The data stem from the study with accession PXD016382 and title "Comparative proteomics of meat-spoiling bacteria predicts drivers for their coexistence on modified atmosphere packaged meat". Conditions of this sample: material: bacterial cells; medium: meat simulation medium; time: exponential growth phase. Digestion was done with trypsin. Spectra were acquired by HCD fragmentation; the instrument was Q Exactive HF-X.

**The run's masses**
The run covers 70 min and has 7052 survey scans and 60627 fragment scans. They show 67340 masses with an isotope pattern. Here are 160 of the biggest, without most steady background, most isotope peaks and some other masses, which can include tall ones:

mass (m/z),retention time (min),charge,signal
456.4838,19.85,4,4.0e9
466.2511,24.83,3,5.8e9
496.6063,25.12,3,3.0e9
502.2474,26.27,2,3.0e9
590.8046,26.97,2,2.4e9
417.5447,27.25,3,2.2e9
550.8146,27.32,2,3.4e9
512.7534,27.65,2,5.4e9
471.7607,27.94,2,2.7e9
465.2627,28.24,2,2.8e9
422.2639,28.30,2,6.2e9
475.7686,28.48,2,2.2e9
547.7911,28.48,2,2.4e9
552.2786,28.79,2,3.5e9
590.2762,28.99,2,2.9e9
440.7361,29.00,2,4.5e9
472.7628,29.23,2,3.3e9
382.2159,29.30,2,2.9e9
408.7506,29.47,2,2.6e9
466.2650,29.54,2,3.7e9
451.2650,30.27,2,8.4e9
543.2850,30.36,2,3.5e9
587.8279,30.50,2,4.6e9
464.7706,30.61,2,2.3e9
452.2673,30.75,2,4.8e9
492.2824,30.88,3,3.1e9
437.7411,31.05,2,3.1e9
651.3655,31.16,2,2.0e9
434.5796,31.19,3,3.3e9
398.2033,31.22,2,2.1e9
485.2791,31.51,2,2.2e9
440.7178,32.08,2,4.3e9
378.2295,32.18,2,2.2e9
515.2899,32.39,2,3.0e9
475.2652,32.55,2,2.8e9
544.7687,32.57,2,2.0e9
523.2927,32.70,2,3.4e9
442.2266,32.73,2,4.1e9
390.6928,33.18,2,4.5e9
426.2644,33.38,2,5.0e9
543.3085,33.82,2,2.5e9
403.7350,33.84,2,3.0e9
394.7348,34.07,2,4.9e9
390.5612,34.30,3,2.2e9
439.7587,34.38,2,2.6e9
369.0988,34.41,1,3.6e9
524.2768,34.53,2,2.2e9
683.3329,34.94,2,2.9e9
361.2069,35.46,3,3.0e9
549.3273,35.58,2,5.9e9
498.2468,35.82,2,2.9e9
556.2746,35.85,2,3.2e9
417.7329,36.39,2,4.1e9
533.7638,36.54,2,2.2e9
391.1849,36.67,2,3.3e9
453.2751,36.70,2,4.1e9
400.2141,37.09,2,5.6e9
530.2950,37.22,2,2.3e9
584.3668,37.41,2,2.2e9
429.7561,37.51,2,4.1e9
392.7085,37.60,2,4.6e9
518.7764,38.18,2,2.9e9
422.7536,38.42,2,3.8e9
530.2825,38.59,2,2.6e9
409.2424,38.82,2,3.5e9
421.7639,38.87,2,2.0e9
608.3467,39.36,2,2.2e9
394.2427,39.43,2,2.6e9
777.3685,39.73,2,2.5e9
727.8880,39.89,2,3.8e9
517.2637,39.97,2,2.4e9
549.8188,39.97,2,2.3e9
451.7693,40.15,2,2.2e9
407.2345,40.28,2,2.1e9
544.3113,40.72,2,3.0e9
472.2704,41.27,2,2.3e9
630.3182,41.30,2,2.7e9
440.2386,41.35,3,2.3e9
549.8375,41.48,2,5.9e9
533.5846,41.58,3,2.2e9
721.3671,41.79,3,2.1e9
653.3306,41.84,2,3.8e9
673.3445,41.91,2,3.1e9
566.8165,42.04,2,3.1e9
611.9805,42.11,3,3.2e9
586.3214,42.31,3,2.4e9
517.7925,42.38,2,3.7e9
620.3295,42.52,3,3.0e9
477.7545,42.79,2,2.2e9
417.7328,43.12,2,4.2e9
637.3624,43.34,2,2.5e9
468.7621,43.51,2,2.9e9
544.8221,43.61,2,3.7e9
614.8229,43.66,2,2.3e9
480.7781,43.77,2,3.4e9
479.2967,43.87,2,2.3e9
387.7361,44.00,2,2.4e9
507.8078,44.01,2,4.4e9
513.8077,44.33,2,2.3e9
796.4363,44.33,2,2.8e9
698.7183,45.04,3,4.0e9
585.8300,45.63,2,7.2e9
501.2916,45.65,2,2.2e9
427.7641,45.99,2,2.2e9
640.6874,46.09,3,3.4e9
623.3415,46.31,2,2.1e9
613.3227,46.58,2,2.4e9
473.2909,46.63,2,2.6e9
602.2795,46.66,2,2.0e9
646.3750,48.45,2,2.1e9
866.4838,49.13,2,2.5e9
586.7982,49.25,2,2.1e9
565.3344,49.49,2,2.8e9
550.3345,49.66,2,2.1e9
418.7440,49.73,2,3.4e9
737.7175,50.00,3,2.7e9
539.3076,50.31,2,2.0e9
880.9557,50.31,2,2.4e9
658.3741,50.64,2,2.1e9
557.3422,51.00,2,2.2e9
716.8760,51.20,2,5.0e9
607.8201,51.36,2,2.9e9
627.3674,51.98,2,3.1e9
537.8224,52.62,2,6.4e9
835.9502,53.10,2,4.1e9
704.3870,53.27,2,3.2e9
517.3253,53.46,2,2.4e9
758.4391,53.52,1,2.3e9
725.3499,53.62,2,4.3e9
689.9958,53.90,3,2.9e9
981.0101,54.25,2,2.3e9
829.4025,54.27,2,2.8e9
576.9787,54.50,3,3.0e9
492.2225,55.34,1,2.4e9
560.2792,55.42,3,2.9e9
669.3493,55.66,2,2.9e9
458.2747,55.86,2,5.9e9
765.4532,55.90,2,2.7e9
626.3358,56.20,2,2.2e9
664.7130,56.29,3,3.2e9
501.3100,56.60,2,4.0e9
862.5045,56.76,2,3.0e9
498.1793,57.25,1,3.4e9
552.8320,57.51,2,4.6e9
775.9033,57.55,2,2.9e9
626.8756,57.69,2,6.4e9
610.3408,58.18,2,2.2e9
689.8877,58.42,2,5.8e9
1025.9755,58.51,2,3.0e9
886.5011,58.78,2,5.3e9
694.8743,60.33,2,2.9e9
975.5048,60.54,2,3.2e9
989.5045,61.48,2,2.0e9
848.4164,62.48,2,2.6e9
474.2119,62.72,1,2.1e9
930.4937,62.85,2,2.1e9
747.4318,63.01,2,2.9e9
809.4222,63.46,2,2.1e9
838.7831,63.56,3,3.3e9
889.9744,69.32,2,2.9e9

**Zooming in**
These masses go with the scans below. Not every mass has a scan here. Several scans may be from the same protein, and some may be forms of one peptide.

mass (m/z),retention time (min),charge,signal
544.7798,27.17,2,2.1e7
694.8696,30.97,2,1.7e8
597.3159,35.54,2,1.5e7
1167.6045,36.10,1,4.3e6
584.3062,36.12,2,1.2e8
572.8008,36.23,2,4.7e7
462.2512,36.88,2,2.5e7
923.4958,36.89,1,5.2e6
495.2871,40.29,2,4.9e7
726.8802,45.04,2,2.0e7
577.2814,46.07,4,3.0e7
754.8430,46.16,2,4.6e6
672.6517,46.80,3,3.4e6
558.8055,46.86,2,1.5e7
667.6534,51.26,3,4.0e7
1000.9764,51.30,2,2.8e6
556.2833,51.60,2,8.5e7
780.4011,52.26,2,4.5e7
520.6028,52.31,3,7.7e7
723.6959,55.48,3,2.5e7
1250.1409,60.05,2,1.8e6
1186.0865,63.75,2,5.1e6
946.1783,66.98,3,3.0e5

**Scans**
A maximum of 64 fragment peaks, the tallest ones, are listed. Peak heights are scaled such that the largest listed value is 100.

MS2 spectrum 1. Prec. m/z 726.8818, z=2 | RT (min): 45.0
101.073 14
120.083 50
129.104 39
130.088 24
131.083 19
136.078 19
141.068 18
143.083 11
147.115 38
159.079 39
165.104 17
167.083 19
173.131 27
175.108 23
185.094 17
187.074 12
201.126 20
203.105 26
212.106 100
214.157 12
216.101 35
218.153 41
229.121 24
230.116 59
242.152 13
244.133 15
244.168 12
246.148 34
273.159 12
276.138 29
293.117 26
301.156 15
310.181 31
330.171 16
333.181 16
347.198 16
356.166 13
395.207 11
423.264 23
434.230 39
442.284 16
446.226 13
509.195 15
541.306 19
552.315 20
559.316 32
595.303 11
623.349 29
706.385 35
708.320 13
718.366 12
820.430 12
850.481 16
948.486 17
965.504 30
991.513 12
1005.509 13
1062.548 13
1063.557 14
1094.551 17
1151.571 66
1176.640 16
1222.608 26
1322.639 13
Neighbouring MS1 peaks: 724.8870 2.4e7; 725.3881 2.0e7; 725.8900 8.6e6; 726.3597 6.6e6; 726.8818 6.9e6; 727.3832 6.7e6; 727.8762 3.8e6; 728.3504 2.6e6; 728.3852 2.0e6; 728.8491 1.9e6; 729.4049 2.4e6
Ranking:
#1 TTDKLFNQGTTNL - 99%
Marked peaks:
F immonium: 120.083
b(6): 706.385
y(2): 246.148
b(5): 559.316
b(2): 203.105
y(2)-NH3: 229.121
a(2): 175.108
b(5)-H2O: 541.306
b(8): 948.486
b(2)-H2O: 185.094
y(3): 347.198
y(3)-NH3: 330.171
Q immonium: 101.073
b(9): 1005.509
b(4): 446.226
precursor-NH3²⁺: 718.366
b(7): 820.430
b(11)-H2O²⁺: 595.303

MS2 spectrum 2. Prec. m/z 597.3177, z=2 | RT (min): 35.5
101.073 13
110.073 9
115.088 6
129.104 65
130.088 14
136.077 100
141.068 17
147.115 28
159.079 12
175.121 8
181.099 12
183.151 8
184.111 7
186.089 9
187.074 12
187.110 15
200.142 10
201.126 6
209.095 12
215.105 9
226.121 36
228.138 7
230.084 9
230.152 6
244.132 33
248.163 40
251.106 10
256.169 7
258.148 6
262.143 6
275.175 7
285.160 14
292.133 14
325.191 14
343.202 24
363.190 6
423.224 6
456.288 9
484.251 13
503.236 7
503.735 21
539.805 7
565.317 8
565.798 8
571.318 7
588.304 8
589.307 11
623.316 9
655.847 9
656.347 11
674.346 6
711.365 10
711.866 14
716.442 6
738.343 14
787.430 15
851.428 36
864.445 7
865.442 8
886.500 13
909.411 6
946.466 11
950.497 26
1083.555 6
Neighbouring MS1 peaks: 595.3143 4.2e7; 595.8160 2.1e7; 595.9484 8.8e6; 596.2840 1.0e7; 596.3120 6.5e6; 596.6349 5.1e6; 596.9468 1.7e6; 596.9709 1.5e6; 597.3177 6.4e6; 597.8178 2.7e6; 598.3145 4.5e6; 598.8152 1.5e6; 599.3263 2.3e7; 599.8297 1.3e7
Ranking:
#1 DKVLDM(+15.99)IDTK - 99%
Marked peaks:
y(1)-H2O: 129.104
y(2): 248.163
b(2)-H2O: 226.121
y(7): 851.428
b(2): 244.132
y(1): 147.115
y(8): 950.497
b(3): 343.202
y(7)-CH4SO: 787.430
y(6): 738.343
b(3)-H2O: 325.191
y(1)-NH3: 130.088
y(8)-CH4SO: 886.500
b(8): 946.466
y(5): 623.316
b(4): 456.288
precursor-CH4SO²⁺: 565.317
precursor-H2O²⁺: 588.304
y(9)²⁺: 539.805
b(5): 571.318
y(3): 363.190
y(2)-H2O: 230.152
y(6)-CH4SO: 674.346

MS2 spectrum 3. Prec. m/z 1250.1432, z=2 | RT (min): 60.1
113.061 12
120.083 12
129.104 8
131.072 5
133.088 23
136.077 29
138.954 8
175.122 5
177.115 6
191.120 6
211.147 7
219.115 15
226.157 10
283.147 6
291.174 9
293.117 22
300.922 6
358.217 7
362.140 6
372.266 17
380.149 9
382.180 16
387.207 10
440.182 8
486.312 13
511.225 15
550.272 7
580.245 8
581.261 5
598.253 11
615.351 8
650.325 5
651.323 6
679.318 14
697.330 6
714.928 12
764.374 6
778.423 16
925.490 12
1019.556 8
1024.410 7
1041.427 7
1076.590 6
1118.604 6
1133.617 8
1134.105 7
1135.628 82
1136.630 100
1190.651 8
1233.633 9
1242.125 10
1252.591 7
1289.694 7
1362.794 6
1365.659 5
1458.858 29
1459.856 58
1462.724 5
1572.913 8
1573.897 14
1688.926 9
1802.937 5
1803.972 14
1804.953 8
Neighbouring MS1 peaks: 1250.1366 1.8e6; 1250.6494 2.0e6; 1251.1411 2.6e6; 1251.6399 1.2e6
Ranking:
#1 AFYESVDDNPILPLFYENPKK - 99%
Marked peaks:
y(9) iso1: 1136.630
y(9): 1135.628
Y immonium: 136.077
y(12): 1458.858
y(3): 372.266
y(6): 778.423
b(3): 382.180
b(4): 511.225
b(2): 219.115
b(6)-H2O: 679.318
y(4): 486.312
F immonium: 120.083
y(7): 925.490
b(5): 598.253
internal-YES: 380.149
b(5)-H2O: 580.245
y(1)-H2O: 129.104
y(13): 1572.913
y(5): 615.351
b(9): 1041.427
internal-PLF: 358.217
b(9)-NH3: 1024.410
internal-YES-H2O: 362.140
a(2): 191.120
internal-PLFYEN: 764.374
b(6): 697.330
y(9)-NH3: 1118.604
internal-PLFYE: 650.325
y(15): 1802.937

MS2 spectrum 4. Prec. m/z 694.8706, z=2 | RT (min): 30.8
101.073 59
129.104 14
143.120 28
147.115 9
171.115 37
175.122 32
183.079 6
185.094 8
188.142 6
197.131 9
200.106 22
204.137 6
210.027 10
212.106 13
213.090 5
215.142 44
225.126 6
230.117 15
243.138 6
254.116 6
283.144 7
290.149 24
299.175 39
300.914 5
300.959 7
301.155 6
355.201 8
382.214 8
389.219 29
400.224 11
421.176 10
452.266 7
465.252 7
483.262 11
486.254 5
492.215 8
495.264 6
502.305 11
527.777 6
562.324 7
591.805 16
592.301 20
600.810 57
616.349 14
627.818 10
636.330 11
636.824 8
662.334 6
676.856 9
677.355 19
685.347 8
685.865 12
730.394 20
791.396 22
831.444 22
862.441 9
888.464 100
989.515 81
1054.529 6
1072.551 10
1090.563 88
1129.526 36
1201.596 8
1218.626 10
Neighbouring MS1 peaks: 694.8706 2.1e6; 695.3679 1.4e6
Ranking:
#1 VAQTTGTNNIVDR - 99%
Marked peaks:
y(8): 888.464
y(10): 1090.563
y(9): 989.515
Q immonium: 101.073
y(11)-H2O²⁺: 600.810
b(3): 299.175
b(2): 171.115
y(1): 175.122
y(3): 389.219
a(2): 143.120
y(2): 290.149
y(7): 831.444
internal-AQ: 200.106
y(6): 730.394
internal-QT: 230.117
y(5): 616.349
internal-QT-H2O: 212.106
precursor-H2O²⁺: 685.865
b(4): 400.224
b(5)-H2O: 483.262
y(4): 502.305
y(12)-H2O²⁺: 636.330
y(10)-H2O: 1072.551
y(11): 1218.626
y(11)-NH3: 1201.596
y(12)-NH3²⁺: 636.824
b(4)-H2O: 382.214
internal-AQT-H2O: 283.144
internal-AQT: 301.155
y(9)²⁺: 495.264
y(9)-H2O²⁺: 486.254

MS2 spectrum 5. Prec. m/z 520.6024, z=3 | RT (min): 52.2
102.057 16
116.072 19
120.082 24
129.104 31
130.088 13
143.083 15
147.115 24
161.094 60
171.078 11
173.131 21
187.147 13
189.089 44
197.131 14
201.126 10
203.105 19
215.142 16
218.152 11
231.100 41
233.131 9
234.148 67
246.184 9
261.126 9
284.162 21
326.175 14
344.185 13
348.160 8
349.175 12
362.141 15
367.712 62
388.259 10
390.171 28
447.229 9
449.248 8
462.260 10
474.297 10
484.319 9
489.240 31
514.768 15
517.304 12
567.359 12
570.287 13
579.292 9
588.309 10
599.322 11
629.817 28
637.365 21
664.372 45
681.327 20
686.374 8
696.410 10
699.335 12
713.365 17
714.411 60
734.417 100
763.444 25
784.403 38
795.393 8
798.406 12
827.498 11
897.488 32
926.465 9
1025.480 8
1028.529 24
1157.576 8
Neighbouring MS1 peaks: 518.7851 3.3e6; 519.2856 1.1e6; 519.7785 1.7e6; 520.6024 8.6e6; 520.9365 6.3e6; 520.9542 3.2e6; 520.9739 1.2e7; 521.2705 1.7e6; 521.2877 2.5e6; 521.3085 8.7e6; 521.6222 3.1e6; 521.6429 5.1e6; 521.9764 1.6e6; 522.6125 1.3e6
Ranking:
#1 TSLTEMLANHLDSK - 99%
Marked peaks:
y(2): 234.148
a(2): 161.094
b(2): 189.089
y(7): 784.403
y(8): 897.488
y(1)-H2O: 129.104
y(11)²⁺: 629.817
y(1): 147.115
y(9): 1028.529
b(3)-H2O: 284.162
y(6): 713.365
E immonium: 102.057
y(9)²⁺: 514.768
internal-TEM: 362.141
internal-LTE-H2O: 326.175
y(1)-NH3: 130.088
y(10)-H2O²⁺: 570.287
internal-LTE: 344.185
y(3): 349.175
y(5): 599.322
b(2)-H2O: 171.078
y(4): 462.260
y(10)²⁺: 579.292
y(10): 1157.576
y(8)²⁺: 449.248
Further peaks fit a co-eluting peptide: EKADPASVVFEAVAK, 3+, precursor 520.95. Ions: y(2) 218.152, y(4) 388.259, y(5) 517.304, y(6) 664.372, b(7) 699.335, y(7) 763.444, b(8) 798.406

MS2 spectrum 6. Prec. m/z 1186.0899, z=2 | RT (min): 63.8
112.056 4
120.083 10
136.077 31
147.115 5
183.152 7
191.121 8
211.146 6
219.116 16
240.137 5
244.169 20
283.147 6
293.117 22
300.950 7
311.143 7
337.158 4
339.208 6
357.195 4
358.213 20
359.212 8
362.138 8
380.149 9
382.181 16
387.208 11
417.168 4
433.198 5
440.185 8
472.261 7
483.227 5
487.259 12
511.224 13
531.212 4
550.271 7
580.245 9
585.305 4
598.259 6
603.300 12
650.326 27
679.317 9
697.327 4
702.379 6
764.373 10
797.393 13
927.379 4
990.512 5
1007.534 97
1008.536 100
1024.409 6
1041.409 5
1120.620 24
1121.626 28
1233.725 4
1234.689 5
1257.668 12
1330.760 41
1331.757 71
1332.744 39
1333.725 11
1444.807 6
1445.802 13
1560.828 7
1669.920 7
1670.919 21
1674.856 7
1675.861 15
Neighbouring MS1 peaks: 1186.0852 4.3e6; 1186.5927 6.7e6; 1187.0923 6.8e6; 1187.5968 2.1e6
Compared with scan 3, the neutral mass is about 128.11 Da lighter. Shared peaks include scan 3's b(2), b(3), b(4), b(5) and b(6). Shifted by that mass: that scan's y(4) to 358.213 (y(3) here), y(6) to 650.326 (y(5) here), y(7) to 797.393 (y(6) here), y(9) to 1007.534 (y(8) here), y(12) to 1330.760 (y(11) here).
Ranking:
#1 AFYESVDDNPILPLFYENPK - 99%
Marked peaks:
y(8) iso1: 1008.536
y(8): 1007.534
y(11): 1330.760
Y immonium: 136.077
y(9) iso1: 1121.626
y(5): 650.326
y(9): 1120.620
internal-YE: 293.117
y(3): 358.213
y(2): 244.169
b(3): 382.181
b(2): 219.116
y(6): 797.393
b(4): 511.224
y(4): 487.259
internal-PLFYEN: 764.373
F immonium: 120.083
b(6)-H2O: 679.317
internal-YES: 380.149
b(5)-H2O: 580.245
a(2): 191.121
internal-FYE: 440.185
internal-YES-H2O: 362.138
internal-PI-CO: 183.152
internal-FY: 311.143
y(14): 1674.856
internal-PI: 211.146
b(5): 598.259
y(12): 1444.807
b(9)-NH3: 1024.409
internal-FY-CO: 283.147
y(1): 147.115
y(8)-NH3: 990.512
a(4): 483.227
b(8): 927.379
b(6): 697.327
internal-SVDD: 417.168

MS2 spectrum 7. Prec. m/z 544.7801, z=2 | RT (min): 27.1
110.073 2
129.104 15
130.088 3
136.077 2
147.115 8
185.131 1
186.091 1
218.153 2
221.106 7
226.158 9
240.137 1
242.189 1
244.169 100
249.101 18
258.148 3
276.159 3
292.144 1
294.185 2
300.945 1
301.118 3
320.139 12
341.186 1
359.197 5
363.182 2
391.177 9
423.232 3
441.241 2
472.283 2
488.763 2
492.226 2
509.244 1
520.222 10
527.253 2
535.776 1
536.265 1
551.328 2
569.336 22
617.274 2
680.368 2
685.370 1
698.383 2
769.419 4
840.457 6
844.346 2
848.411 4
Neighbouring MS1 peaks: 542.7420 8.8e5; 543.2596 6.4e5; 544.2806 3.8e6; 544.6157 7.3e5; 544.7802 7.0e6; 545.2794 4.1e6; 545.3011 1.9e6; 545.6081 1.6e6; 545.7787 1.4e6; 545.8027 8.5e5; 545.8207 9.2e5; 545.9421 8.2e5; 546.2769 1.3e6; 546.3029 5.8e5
Ranking: none found

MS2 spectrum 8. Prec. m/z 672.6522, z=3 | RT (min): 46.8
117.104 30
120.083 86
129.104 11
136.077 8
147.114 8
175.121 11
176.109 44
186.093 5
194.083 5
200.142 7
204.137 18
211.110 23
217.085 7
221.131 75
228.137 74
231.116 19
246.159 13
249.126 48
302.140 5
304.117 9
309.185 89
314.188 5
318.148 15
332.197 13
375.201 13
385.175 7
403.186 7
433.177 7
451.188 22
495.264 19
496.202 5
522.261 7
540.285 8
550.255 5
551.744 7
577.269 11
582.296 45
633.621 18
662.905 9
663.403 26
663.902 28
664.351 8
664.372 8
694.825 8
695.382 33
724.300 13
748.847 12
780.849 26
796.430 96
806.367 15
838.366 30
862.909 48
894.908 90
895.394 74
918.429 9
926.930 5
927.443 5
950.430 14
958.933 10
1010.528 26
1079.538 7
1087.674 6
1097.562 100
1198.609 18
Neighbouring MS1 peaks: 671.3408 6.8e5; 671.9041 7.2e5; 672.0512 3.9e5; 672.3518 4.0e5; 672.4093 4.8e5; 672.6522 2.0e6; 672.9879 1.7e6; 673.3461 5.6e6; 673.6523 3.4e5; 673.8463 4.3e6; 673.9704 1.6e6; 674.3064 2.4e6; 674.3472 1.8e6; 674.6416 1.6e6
Ranking:
#1 VQIDGDRFDFVM(+15.99)SDEAR - 99%
Marked peaks:
y(15)²⁺: 894.908
F immonium: 120.083
b(2): 228.137
y(15)-CH4SO²⁺: 862.909
y(14)²⁺: 838.366
y(13)²⁺: 780.849
b(2)-NH3: 211.110
b(5)-H2O: 495.264
y(14)-CH4SO²⁺: 806.367
y(16)-NH3²⁺: 950.430
y(3): 375.201
y(6): 724.300
y(2): 246.159
y(13)-CH4SO²⁺: 748.847
y(5): 577.269
y(1): 175.121
y(16)²⁺: 958.933
y(11)²⁺: 694.825
a(2): 200.142
y(7)-H2O²⁺: 403.186
Further peaks fit a co-eluting peptide: FTSDVTLSYQGK, 2+, precursor 673.34. Ions: y(1) 147.114, y(2) 204.137, b(2) 249.126, y(3) 332.197, b(4) 451.188, b(5) 550.255, y(5) 582.296, y(6) 695.382, y(7) 796.430, y(9) 1010.528, y(10) 1097.562, y(11) 1198.609

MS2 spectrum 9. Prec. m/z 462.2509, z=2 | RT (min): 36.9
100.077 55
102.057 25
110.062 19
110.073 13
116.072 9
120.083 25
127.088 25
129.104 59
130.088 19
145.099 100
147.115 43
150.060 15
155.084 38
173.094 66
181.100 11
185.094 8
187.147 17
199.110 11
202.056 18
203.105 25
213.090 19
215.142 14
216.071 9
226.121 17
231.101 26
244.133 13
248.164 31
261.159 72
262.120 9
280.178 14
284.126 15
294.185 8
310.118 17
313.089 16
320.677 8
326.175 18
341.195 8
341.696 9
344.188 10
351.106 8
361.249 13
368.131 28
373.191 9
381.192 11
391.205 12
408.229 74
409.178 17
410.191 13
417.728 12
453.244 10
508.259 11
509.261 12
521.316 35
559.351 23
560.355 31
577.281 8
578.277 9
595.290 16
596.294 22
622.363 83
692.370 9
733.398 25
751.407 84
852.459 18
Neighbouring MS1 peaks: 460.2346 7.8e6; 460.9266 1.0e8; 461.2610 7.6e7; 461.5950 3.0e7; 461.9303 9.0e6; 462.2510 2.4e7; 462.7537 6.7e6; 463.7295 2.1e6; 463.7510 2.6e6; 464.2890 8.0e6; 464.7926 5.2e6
Ranking:
#1 ATETLFNK - 99%
Marked peaks:
a(2): 145.099
y(6): 751.407
y(5): 622.363
y(3): 408.229
y(2): 261.159
b(2): 173.094
y(1)-H2O: 129.104
y(1): 147.115
b(2)-H2O: 155.084
y(4): 521.316
internal-TE: 231.101
internal-TE-CO: 203.105
y(6)-H2O: 733.398
F immonium: 120.083
E immonium: 102.057
y(1)-NH3: 130.088
internal-TE-H2O: 213.090
internal-ETL-H2O: 326.175
y(7): 852.459
internal-TL-CO: 187.147
b(3)-H2O: 284.126
internal-TL: 215.142
y(2)-NH3: 244.133
y(7)-H2O²⁺: 417.728
y(3)-NH3: 391.205
precursor-H2O²⁺: 453.244
internal-ETL: 344.188
internal-FN: 262.120
Further peaks fit a co-eluting peptide: VGDHVSINPTITK, 3+, precursor 460.93. Ions: y(2) 248.164, y(3) 361.249, b(5) 508.259, y(5) 559.351, b(6) 595.290

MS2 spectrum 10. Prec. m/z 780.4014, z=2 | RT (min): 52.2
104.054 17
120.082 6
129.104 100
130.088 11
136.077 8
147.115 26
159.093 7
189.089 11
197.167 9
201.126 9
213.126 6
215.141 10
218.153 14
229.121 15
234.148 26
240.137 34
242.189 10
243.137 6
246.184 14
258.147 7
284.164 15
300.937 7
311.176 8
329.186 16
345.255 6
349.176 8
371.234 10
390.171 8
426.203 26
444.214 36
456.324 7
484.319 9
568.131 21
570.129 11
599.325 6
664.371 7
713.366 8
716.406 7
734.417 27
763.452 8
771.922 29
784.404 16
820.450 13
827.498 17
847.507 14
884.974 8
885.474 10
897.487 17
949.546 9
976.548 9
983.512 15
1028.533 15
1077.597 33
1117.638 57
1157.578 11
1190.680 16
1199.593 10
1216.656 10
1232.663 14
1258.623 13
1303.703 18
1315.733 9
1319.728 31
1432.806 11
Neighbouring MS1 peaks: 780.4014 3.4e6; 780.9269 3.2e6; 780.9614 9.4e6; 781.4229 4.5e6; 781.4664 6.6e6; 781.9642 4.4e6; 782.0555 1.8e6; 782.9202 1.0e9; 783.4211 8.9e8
The same neutral mass as scan 5, in a different charge state and at about the same time. Shared peaks include scan 5's y(2), y(3), y(5), y(6), y(7), y(8), y(9) and y(10).
Ranking:
#1 TSLTEMLANHLDSK - 99%
Marked peaks:
y(1)-H2O: 129.104
y(1): 147.115
y(2): 234.148
M immonium: 104.054
y(8): 897.487
y(7): 784.404
b(3)-H2O: 284.164
y(9): 1028.533
y(11): 1258.623
y(1)-NH3: 130.088
b(2): 189.089
y(10): 1157.578
y(6): 713.366
y(3): 349.176
y(5): 599.325
Further peaks fit a co-eluting peptide: KIEITELPYEVVK, 2+, precursor 780.96. Ions: b(2) 242.189, y(2) 246.184, y(3) 345.255, b(3) 371.234, b(4) 484.319, y(6) 734.417, b(7) 827.498, y(7) 847.507, y(8) 976.548, y(9) 1077.597, y(10) 1190.680, b(10) 1216.656, b(11) 1315.733, y(11) 1319.728, y(12) 1432.806

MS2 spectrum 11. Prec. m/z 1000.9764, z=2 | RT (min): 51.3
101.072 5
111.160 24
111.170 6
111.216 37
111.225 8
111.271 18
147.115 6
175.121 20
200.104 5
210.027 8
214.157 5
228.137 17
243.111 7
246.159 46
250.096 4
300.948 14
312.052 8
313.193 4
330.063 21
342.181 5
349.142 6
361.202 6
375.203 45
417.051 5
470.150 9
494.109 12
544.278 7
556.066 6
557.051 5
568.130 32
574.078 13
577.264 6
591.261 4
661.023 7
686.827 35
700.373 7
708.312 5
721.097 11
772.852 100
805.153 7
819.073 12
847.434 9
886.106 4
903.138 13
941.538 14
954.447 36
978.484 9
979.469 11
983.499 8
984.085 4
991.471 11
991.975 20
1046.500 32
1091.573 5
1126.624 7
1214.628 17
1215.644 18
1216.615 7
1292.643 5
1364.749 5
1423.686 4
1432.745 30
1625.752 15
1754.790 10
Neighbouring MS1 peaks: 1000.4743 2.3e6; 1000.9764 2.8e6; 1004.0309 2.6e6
Ranking:
#1 VQIDGDRFDFVMSDEAR as its M+1 isotope - 99%
Marked peaks:
y(13)²⁺: 772.852
y(2): 246.159
y(3): 375.203
y(8): 954.447
y(11)²⁺: 686.827
b(9): 1046.500
precursor-H2O²⁺ iso1: 991.975
y(1): 175.121
b(2): 228.137
b(14): 1625.752
precursor-H2O²⁺: 991.471
b(15): 1754.790
y(5): 577.264
b(11): 1292.643
Q immonium: 101.072
y(6): 708.312
b(12): 1423.686

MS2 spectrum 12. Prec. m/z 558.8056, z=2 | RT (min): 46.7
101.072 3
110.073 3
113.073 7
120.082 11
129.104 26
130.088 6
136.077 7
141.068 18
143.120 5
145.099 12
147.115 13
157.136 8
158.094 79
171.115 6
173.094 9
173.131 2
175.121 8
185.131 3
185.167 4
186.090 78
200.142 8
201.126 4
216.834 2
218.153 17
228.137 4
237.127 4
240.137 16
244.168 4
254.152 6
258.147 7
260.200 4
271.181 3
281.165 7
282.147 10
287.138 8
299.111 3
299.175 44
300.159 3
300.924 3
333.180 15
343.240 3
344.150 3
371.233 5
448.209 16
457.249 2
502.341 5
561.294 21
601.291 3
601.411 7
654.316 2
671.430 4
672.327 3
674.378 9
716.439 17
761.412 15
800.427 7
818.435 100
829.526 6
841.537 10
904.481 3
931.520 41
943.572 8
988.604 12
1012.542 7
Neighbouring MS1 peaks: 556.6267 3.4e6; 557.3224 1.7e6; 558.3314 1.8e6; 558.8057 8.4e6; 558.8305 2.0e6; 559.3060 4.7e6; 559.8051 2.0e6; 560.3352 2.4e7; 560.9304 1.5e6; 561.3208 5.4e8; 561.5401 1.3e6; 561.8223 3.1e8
Ranking:
#1 NAIGSIIDDAK - 99%
Marked peaks:
y(8): 818.435
a(2): 158.094
b(2): 186.090
b(3): 299.175
y(9): 931.520
y(1)-H2O: 129.104
y(5): 561.294
y(2): 218.153
internal-IGS-H2O: 240.137
y(4): 448.209
y(3): 333.180
y(7): 761.412
y(1): 147.115
b(3)-NH3: 282.147
y(6): 674.378
internal-AI-CO: 157.136
y(2)-H2O: 200.142
internal-IGS: 258.147
b(3)-H2O: 281.165
y(8)-H2O: 800.427
internal-IG: 171.115
y(1)-NH3: 130.088
internal-IGSI: 371.233
internal-IG-CO: 143.120
y(2)-NH3: 201.126
a(3): 271.181
internal-AI: 185.131
internal-IDD: 344.150

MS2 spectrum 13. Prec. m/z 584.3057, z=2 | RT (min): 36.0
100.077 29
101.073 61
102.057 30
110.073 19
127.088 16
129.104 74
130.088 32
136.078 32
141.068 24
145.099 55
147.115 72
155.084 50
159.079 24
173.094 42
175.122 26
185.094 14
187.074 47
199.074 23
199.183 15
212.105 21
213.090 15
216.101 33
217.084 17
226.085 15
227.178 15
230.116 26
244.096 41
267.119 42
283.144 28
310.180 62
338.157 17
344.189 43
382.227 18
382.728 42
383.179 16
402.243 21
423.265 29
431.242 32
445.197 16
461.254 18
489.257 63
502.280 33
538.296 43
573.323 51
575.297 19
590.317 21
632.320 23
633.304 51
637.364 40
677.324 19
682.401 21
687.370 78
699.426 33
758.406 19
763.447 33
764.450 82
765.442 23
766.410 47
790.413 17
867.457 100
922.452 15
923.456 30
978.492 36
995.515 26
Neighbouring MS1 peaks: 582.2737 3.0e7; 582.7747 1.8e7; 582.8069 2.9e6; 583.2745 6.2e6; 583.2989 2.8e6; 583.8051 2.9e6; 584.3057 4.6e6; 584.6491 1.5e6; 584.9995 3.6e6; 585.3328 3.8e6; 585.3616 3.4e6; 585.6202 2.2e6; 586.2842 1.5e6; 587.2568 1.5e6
Ranking:
#1 ATQTEVDIYK - 99%
Marked peaks:
y(7): 867.457
y(1)-H2O: 129.104
y(1): 147.115
y(8)-H2O²⁺: 489.257
y(2): 310.180
Q immonium: 101.073
a(2): 145.099
b(2)-H2O: 155.084
y(6): 766.410
y(4): 538.296
b(2): 173.094
y(5): 637.364
y(8)-NH3: 978.492
y(1)-NH3: 130.088
Y immonium: 136.078
E immonium: 102.057
y(3): 423.265
b(3)-H2O: 283.144
y(8): 995.515
precursor-H2O²⁺: 575.297
internal-TEVD: 445.197

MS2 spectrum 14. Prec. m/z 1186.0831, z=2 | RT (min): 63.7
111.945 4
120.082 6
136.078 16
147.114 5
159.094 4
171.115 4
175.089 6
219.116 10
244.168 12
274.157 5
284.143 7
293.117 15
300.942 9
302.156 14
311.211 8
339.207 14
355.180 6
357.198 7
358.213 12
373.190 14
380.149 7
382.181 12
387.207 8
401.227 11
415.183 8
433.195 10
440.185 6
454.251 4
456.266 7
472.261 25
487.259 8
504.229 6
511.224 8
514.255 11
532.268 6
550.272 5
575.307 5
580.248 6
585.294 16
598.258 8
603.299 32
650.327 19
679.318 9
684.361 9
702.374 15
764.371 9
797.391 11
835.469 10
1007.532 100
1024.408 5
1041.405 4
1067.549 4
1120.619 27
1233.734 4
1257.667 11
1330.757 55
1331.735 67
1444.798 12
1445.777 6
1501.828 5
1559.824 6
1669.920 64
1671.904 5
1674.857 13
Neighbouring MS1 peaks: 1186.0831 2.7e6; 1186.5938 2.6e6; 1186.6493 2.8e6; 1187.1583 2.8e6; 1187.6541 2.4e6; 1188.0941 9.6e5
The same precursor as scan 6 and at about the same time. Recurring here: that scan's y(4), y(5), y(6), y(8), y(9), y(11), y(12) and y(14).
Ranking:
#1 AFYESVDDNPILPLFYENPK - 90%
Marked peaks:
y(8): 1007.532
y(11): 1330.757
y(9): 1120.619
y(5): 650.327
Y immonium: 136.078
internal-YE: 293.117
y(14): 1674.857
y(12): 1444.798
y(2): 244.168
y(3): 358.213
b(3): 382.181
y(6): 797.391
b(2): 219.116
internal-PLFYEN: 764.371
b(6)-H2O: 679.318
y(4): 487.259
b(4): 511.224
b(5): 598.258
internal-YES: 380.149
F immonium: 120.082
internal-FYE: 440.185
b(5)-H2O: 580.248
y(13): 1559.824
y(1): 147.114
b(9)-NH3: 1024.408

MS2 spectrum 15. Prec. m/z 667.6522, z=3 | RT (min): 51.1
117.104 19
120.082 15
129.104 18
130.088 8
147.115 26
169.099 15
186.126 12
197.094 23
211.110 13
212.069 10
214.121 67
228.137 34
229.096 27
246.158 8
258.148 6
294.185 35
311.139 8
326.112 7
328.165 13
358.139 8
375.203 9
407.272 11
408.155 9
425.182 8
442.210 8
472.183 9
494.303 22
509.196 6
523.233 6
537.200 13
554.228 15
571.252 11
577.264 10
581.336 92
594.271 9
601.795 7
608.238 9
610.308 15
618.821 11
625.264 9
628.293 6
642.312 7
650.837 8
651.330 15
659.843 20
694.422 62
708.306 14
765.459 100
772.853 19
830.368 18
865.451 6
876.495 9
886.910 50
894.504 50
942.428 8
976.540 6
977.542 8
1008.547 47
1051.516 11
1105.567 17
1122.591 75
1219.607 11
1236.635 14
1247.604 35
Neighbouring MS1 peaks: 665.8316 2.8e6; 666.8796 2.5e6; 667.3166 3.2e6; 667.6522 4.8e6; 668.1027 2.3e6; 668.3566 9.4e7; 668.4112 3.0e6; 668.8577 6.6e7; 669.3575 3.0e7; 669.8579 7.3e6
Ranking:
#1 VQIDGDRFDFVMSDEAR as its M+1 isotope - 99%
Marked peaks:
y(15)²⁺: 886.910
b(2): 228.137
y(13)²⁺: 772.853
y(14)²⁺: 830.368
F immonium: 120.082
y(6): 708.306
b(2)-NH3: 211.110
y(5): 577.264
y(3): 375.203
y(16)-NH3²⁺: 942.428
y(2): 246.158

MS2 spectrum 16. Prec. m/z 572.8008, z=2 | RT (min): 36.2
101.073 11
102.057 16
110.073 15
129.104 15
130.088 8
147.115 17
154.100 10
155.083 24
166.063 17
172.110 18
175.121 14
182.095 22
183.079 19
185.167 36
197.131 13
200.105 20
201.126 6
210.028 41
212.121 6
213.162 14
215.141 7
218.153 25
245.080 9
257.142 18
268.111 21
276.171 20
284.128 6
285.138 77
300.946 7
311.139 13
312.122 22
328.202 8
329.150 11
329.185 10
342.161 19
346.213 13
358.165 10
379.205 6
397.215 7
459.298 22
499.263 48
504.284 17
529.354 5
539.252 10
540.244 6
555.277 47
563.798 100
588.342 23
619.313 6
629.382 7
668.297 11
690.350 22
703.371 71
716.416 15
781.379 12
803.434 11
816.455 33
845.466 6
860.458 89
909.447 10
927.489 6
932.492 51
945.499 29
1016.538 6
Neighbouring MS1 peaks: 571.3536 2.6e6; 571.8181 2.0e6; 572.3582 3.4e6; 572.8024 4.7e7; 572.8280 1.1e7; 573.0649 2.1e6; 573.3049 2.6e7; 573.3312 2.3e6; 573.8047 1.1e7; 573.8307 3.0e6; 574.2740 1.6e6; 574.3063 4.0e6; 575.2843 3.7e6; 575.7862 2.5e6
Ranking:
#1 QAEIDELQAK - 99%
Marked peaks:
precursor-H2O²⁺: 563.798
y(6): 703.371
y(7): 816.455
y(8): 945.499
y(2): 218.153
y(5): 588.342
y(4): 459.298
b(2)-H2O: 182.095
b(3)-NH3: 312.122
b(2): 200.105
b(2)-NH3: 183.079
a(2): 172.110
y(1): 147.115
E immonium: 102.057
y(1)-H2O: 129.104
y(3): 346.213
b(3)-H2O: 311.139
b(7)-H2O: 781.379
a(1): 101.073
b(6)-H2O: 668.297
b(3): 329.150
y(3)-NH3: 329.185
b(5)-H2O: 539.252
internal-EID: 358.165
b(8)-H2O: 909.447
internal-DE: 245.080
y(3)-H2O: 328.202
y(1)-NH3: 130.088
y(9): 1016.538
y(8)-H2O: 927.489
y(2)-NH3: 201.126

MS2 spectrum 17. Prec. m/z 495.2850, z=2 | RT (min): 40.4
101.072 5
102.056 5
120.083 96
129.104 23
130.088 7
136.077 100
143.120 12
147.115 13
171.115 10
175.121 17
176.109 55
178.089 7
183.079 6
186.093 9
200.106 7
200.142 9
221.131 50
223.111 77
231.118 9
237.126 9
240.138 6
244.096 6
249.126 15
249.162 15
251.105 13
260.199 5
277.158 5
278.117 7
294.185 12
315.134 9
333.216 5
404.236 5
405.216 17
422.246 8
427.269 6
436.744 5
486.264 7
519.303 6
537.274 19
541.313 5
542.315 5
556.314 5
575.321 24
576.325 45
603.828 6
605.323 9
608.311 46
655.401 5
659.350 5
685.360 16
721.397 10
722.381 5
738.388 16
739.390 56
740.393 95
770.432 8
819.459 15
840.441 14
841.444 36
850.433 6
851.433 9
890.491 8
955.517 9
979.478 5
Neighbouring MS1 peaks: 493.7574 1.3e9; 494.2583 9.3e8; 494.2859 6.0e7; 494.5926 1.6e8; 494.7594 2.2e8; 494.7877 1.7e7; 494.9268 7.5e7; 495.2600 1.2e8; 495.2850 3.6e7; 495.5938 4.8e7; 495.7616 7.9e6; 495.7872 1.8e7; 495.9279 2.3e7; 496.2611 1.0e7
Ranking:
#1 VATLESELK - 90%
Marked peaks:
y(1)-H2O: 129.104
y(7): 819.459
y(1): 147.115
a(2): 143.120
b(2): 171.115
y(5): 605.323
y(8): 890.491
y(1)-NH3: 130.088
y(2): 260.199
E immonium: 102.056
y(8)-H2O²⁺: 436.744

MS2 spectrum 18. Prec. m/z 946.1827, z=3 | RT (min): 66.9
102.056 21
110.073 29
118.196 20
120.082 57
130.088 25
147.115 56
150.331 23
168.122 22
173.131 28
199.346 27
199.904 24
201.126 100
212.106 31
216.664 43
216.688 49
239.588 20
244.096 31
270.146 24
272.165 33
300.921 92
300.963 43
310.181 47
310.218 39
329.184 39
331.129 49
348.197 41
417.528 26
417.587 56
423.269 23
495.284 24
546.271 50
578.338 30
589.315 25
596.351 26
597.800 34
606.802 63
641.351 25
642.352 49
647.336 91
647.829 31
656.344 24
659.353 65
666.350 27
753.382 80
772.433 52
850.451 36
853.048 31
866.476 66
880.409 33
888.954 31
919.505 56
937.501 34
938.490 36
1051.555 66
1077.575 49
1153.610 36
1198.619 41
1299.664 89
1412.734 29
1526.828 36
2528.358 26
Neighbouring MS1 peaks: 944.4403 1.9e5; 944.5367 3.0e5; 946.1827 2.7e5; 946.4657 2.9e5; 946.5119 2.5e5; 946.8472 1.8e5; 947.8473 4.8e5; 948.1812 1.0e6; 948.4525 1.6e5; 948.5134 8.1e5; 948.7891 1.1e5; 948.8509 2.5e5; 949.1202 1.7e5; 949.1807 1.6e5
Ranking:
#1 TVAPNLSQGDQTVLLTFNALSDQLYK - 90%
Marked peaks:
b(2): 201.126
y(11): 1299.664
y(6): 753.382
y(7): 866.476
y(9): 1051.555
F immonium: 120.082
y(1): 147.115
y(8)-H2O: 919.505
internal-SDQ: 331.129
y(19)²⁺: 1077.575
y(2): 310.181
y(10): 1198.619
internal-LSQ: 329.184
b(9)-H2O: 850.451
y(8): 937.501
b(3): 272.165
b(6)-H2O: 578.338
y(12): 1412.734
a(2): 173.131
y(5): 666.350
b(6): 596.351
y(1)-NH3: 130.088
y(3): 423.269

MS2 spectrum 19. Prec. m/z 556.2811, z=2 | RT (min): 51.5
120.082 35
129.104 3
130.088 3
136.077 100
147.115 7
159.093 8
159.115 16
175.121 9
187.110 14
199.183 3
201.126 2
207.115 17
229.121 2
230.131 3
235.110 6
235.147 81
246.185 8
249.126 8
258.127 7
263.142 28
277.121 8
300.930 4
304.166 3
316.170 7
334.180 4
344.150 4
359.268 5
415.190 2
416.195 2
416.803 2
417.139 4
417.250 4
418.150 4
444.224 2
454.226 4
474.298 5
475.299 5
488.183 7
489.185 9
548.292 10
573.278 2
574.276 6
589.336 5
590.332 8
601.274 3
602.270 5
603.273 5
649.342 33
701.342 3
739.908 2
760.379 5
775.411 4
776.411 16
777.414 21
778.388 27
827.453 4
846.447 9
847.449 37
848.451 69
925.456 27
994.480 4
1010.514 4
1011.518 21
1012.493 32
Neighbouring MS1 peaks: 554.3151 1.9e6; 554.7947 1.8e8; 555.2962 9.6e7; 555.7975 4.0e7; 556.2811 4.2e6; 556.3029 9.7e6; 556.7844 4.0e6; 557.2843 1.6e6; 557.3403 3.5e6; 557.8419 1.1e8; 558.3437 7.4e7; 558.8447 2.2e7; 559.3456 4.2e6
Ranking:
#1 VSFETMLER - 99%
Marked peaks:
F immonium: 120.082
y(5): 649.342
y(8): 1012.493
y(7): 925.456
y(6): 778.388
a(2): 159.115
b(2): 187.110
y(4): 548.292
y(1): 175.121
b(3)-H2O: 316.170
y(6)-H2O: 760.379
y(3): 417.250
b(3): 334.180
y(7)-H2O²⁺: 454.226
y(8)-H2O: 994.480
y(2): 304.166
Further peaks fit a co-eluting peptide: VYAWDDIVK, 2+, precursor 554.79. Ions: y(1) 147.115, y(2) 246.185, b(2) 263.142, y(3) 359.268, y(4) 474.298, y(6) 775.411, y(7) 846.447

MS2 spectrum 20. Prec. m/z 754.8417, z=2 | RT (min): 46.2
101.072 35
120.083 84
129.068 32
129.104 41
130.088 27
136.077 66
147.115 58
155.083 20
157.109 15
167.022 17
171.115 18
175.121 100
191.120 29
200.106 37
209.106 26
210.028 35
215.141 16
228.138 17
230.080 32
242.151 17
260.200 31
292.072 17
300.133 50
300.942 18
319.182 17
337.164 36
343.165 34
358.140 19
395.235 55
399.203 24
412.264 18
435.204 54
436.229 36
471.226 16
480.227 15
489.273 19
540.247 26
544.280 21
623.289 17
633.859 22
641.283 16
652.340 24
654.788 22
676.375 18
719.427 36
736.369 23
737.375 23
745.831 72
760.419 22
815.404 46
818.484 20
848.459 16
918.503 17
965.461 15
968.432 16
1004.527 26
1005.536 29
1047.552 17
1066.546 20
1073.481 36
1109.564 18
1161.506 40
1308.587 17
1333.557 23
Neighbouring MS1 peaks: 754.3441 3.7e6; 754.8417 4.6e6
Ranking:
#1 RYDAWFESYDR as its M+1 isotope - 25%
Marked peaks:
y(1): 175.121
F immonium: 120.083
precursor-NH3²⁺: 745.831
Y immonium: 136.077
b(3): 435.204
y(8): 1073.481
y(4): 540.247
b(10): 1333.557
b(7): 968.432
y(1)-H2O: 157.109

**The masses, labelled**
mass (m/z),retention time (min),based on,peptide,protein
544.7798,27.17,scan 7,unknown,-
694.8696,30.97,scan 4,VAQTTGTNNIVDR,Deoxynucleoside kinase (A0AB35G183)
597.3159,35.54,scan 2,DKVLDM(+15.99)IDTK,Deoxynucleoside kinase (A0AB35G183)
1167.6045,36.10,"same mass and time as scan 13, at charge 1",ATQTEVDIYK,Deoxynucleoside kinase (A0AB35G183)
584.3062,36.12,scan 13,ATQTEVDIYK,Deoxynucleoside kinase (A0AB35G183)
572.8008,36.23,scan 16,QAEIDELQAK,a variant or close relative of zapA
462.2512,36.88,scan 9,ATETLFNK,zapA
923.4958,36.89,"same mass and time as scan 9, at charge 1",ATETLFNK,zapA
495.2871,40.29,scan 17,VATLESELK,zapA
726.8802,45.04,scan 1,TTDKLFNQGTTNL,zapA
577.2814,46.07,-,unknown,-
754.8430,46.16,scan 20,RYDAWFESYDR as its M+1 isotope (only a guess),"Deoxynucleoside kinase (A0AB35G183), if the peptide is right"
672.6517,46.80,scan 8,VQIDGDRFDFVM(+15.99)SDEAR,Deoxynucleoside kinase (A0AB35G183)
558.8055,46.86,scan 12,NAIGSIIDDAK,zapA
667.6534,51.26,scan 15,VQIDGDRFDFVMSDEAR as its M+1 isotope,Deoxynucleoside kinase (A0AB35G183)
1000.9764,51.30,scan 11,VQIDGDRFDFVMSDEAR as its M+1 isotope,Deoxynucleoside kinase (A0AB35G183)
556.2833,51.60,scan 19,VSFETMLER,Deoxynucleoside kinase (A0AB35G183)
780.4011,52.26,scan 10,TSLTEMLANHLDSK,Deoxynucleoside kinase (A0AB35G183)
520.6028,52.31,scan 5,TSLTEMLANHLDSK,Deoxynucleoside kinase (A0AB35G183)
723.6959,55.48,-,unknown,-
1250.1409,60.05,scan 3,AFYESVDDNPILPLFYENPKK,Deoxynucleoside kinase (A0AB35G183)
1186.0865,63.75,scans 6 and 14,AFYESVDDNPILPLFYENPK,Deoxynucleoside kinase (A0AB35G183)
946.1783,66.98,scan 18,TVAPNLSQGDQTVLLTFNALSDQLYK,zapA

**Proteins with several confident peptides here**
- Scans 1, 9, 12, 16, 17 and 18: 6 peptides of Cell division protein ZapA (zapA, A0AB35FY15) or of its close relatives.
- Scans 2, 3, 4, 5, 6, 8, 10, 11, 13, 14, 15 and 19: 8 peptides of Deoxynucleoside kinase (KII88_08805, A0AB35G183). These scans cover residues 13-47, 66-78, 96-105, 132-140 and 181-207 of its 214 residues. Scan 20 may belong here too.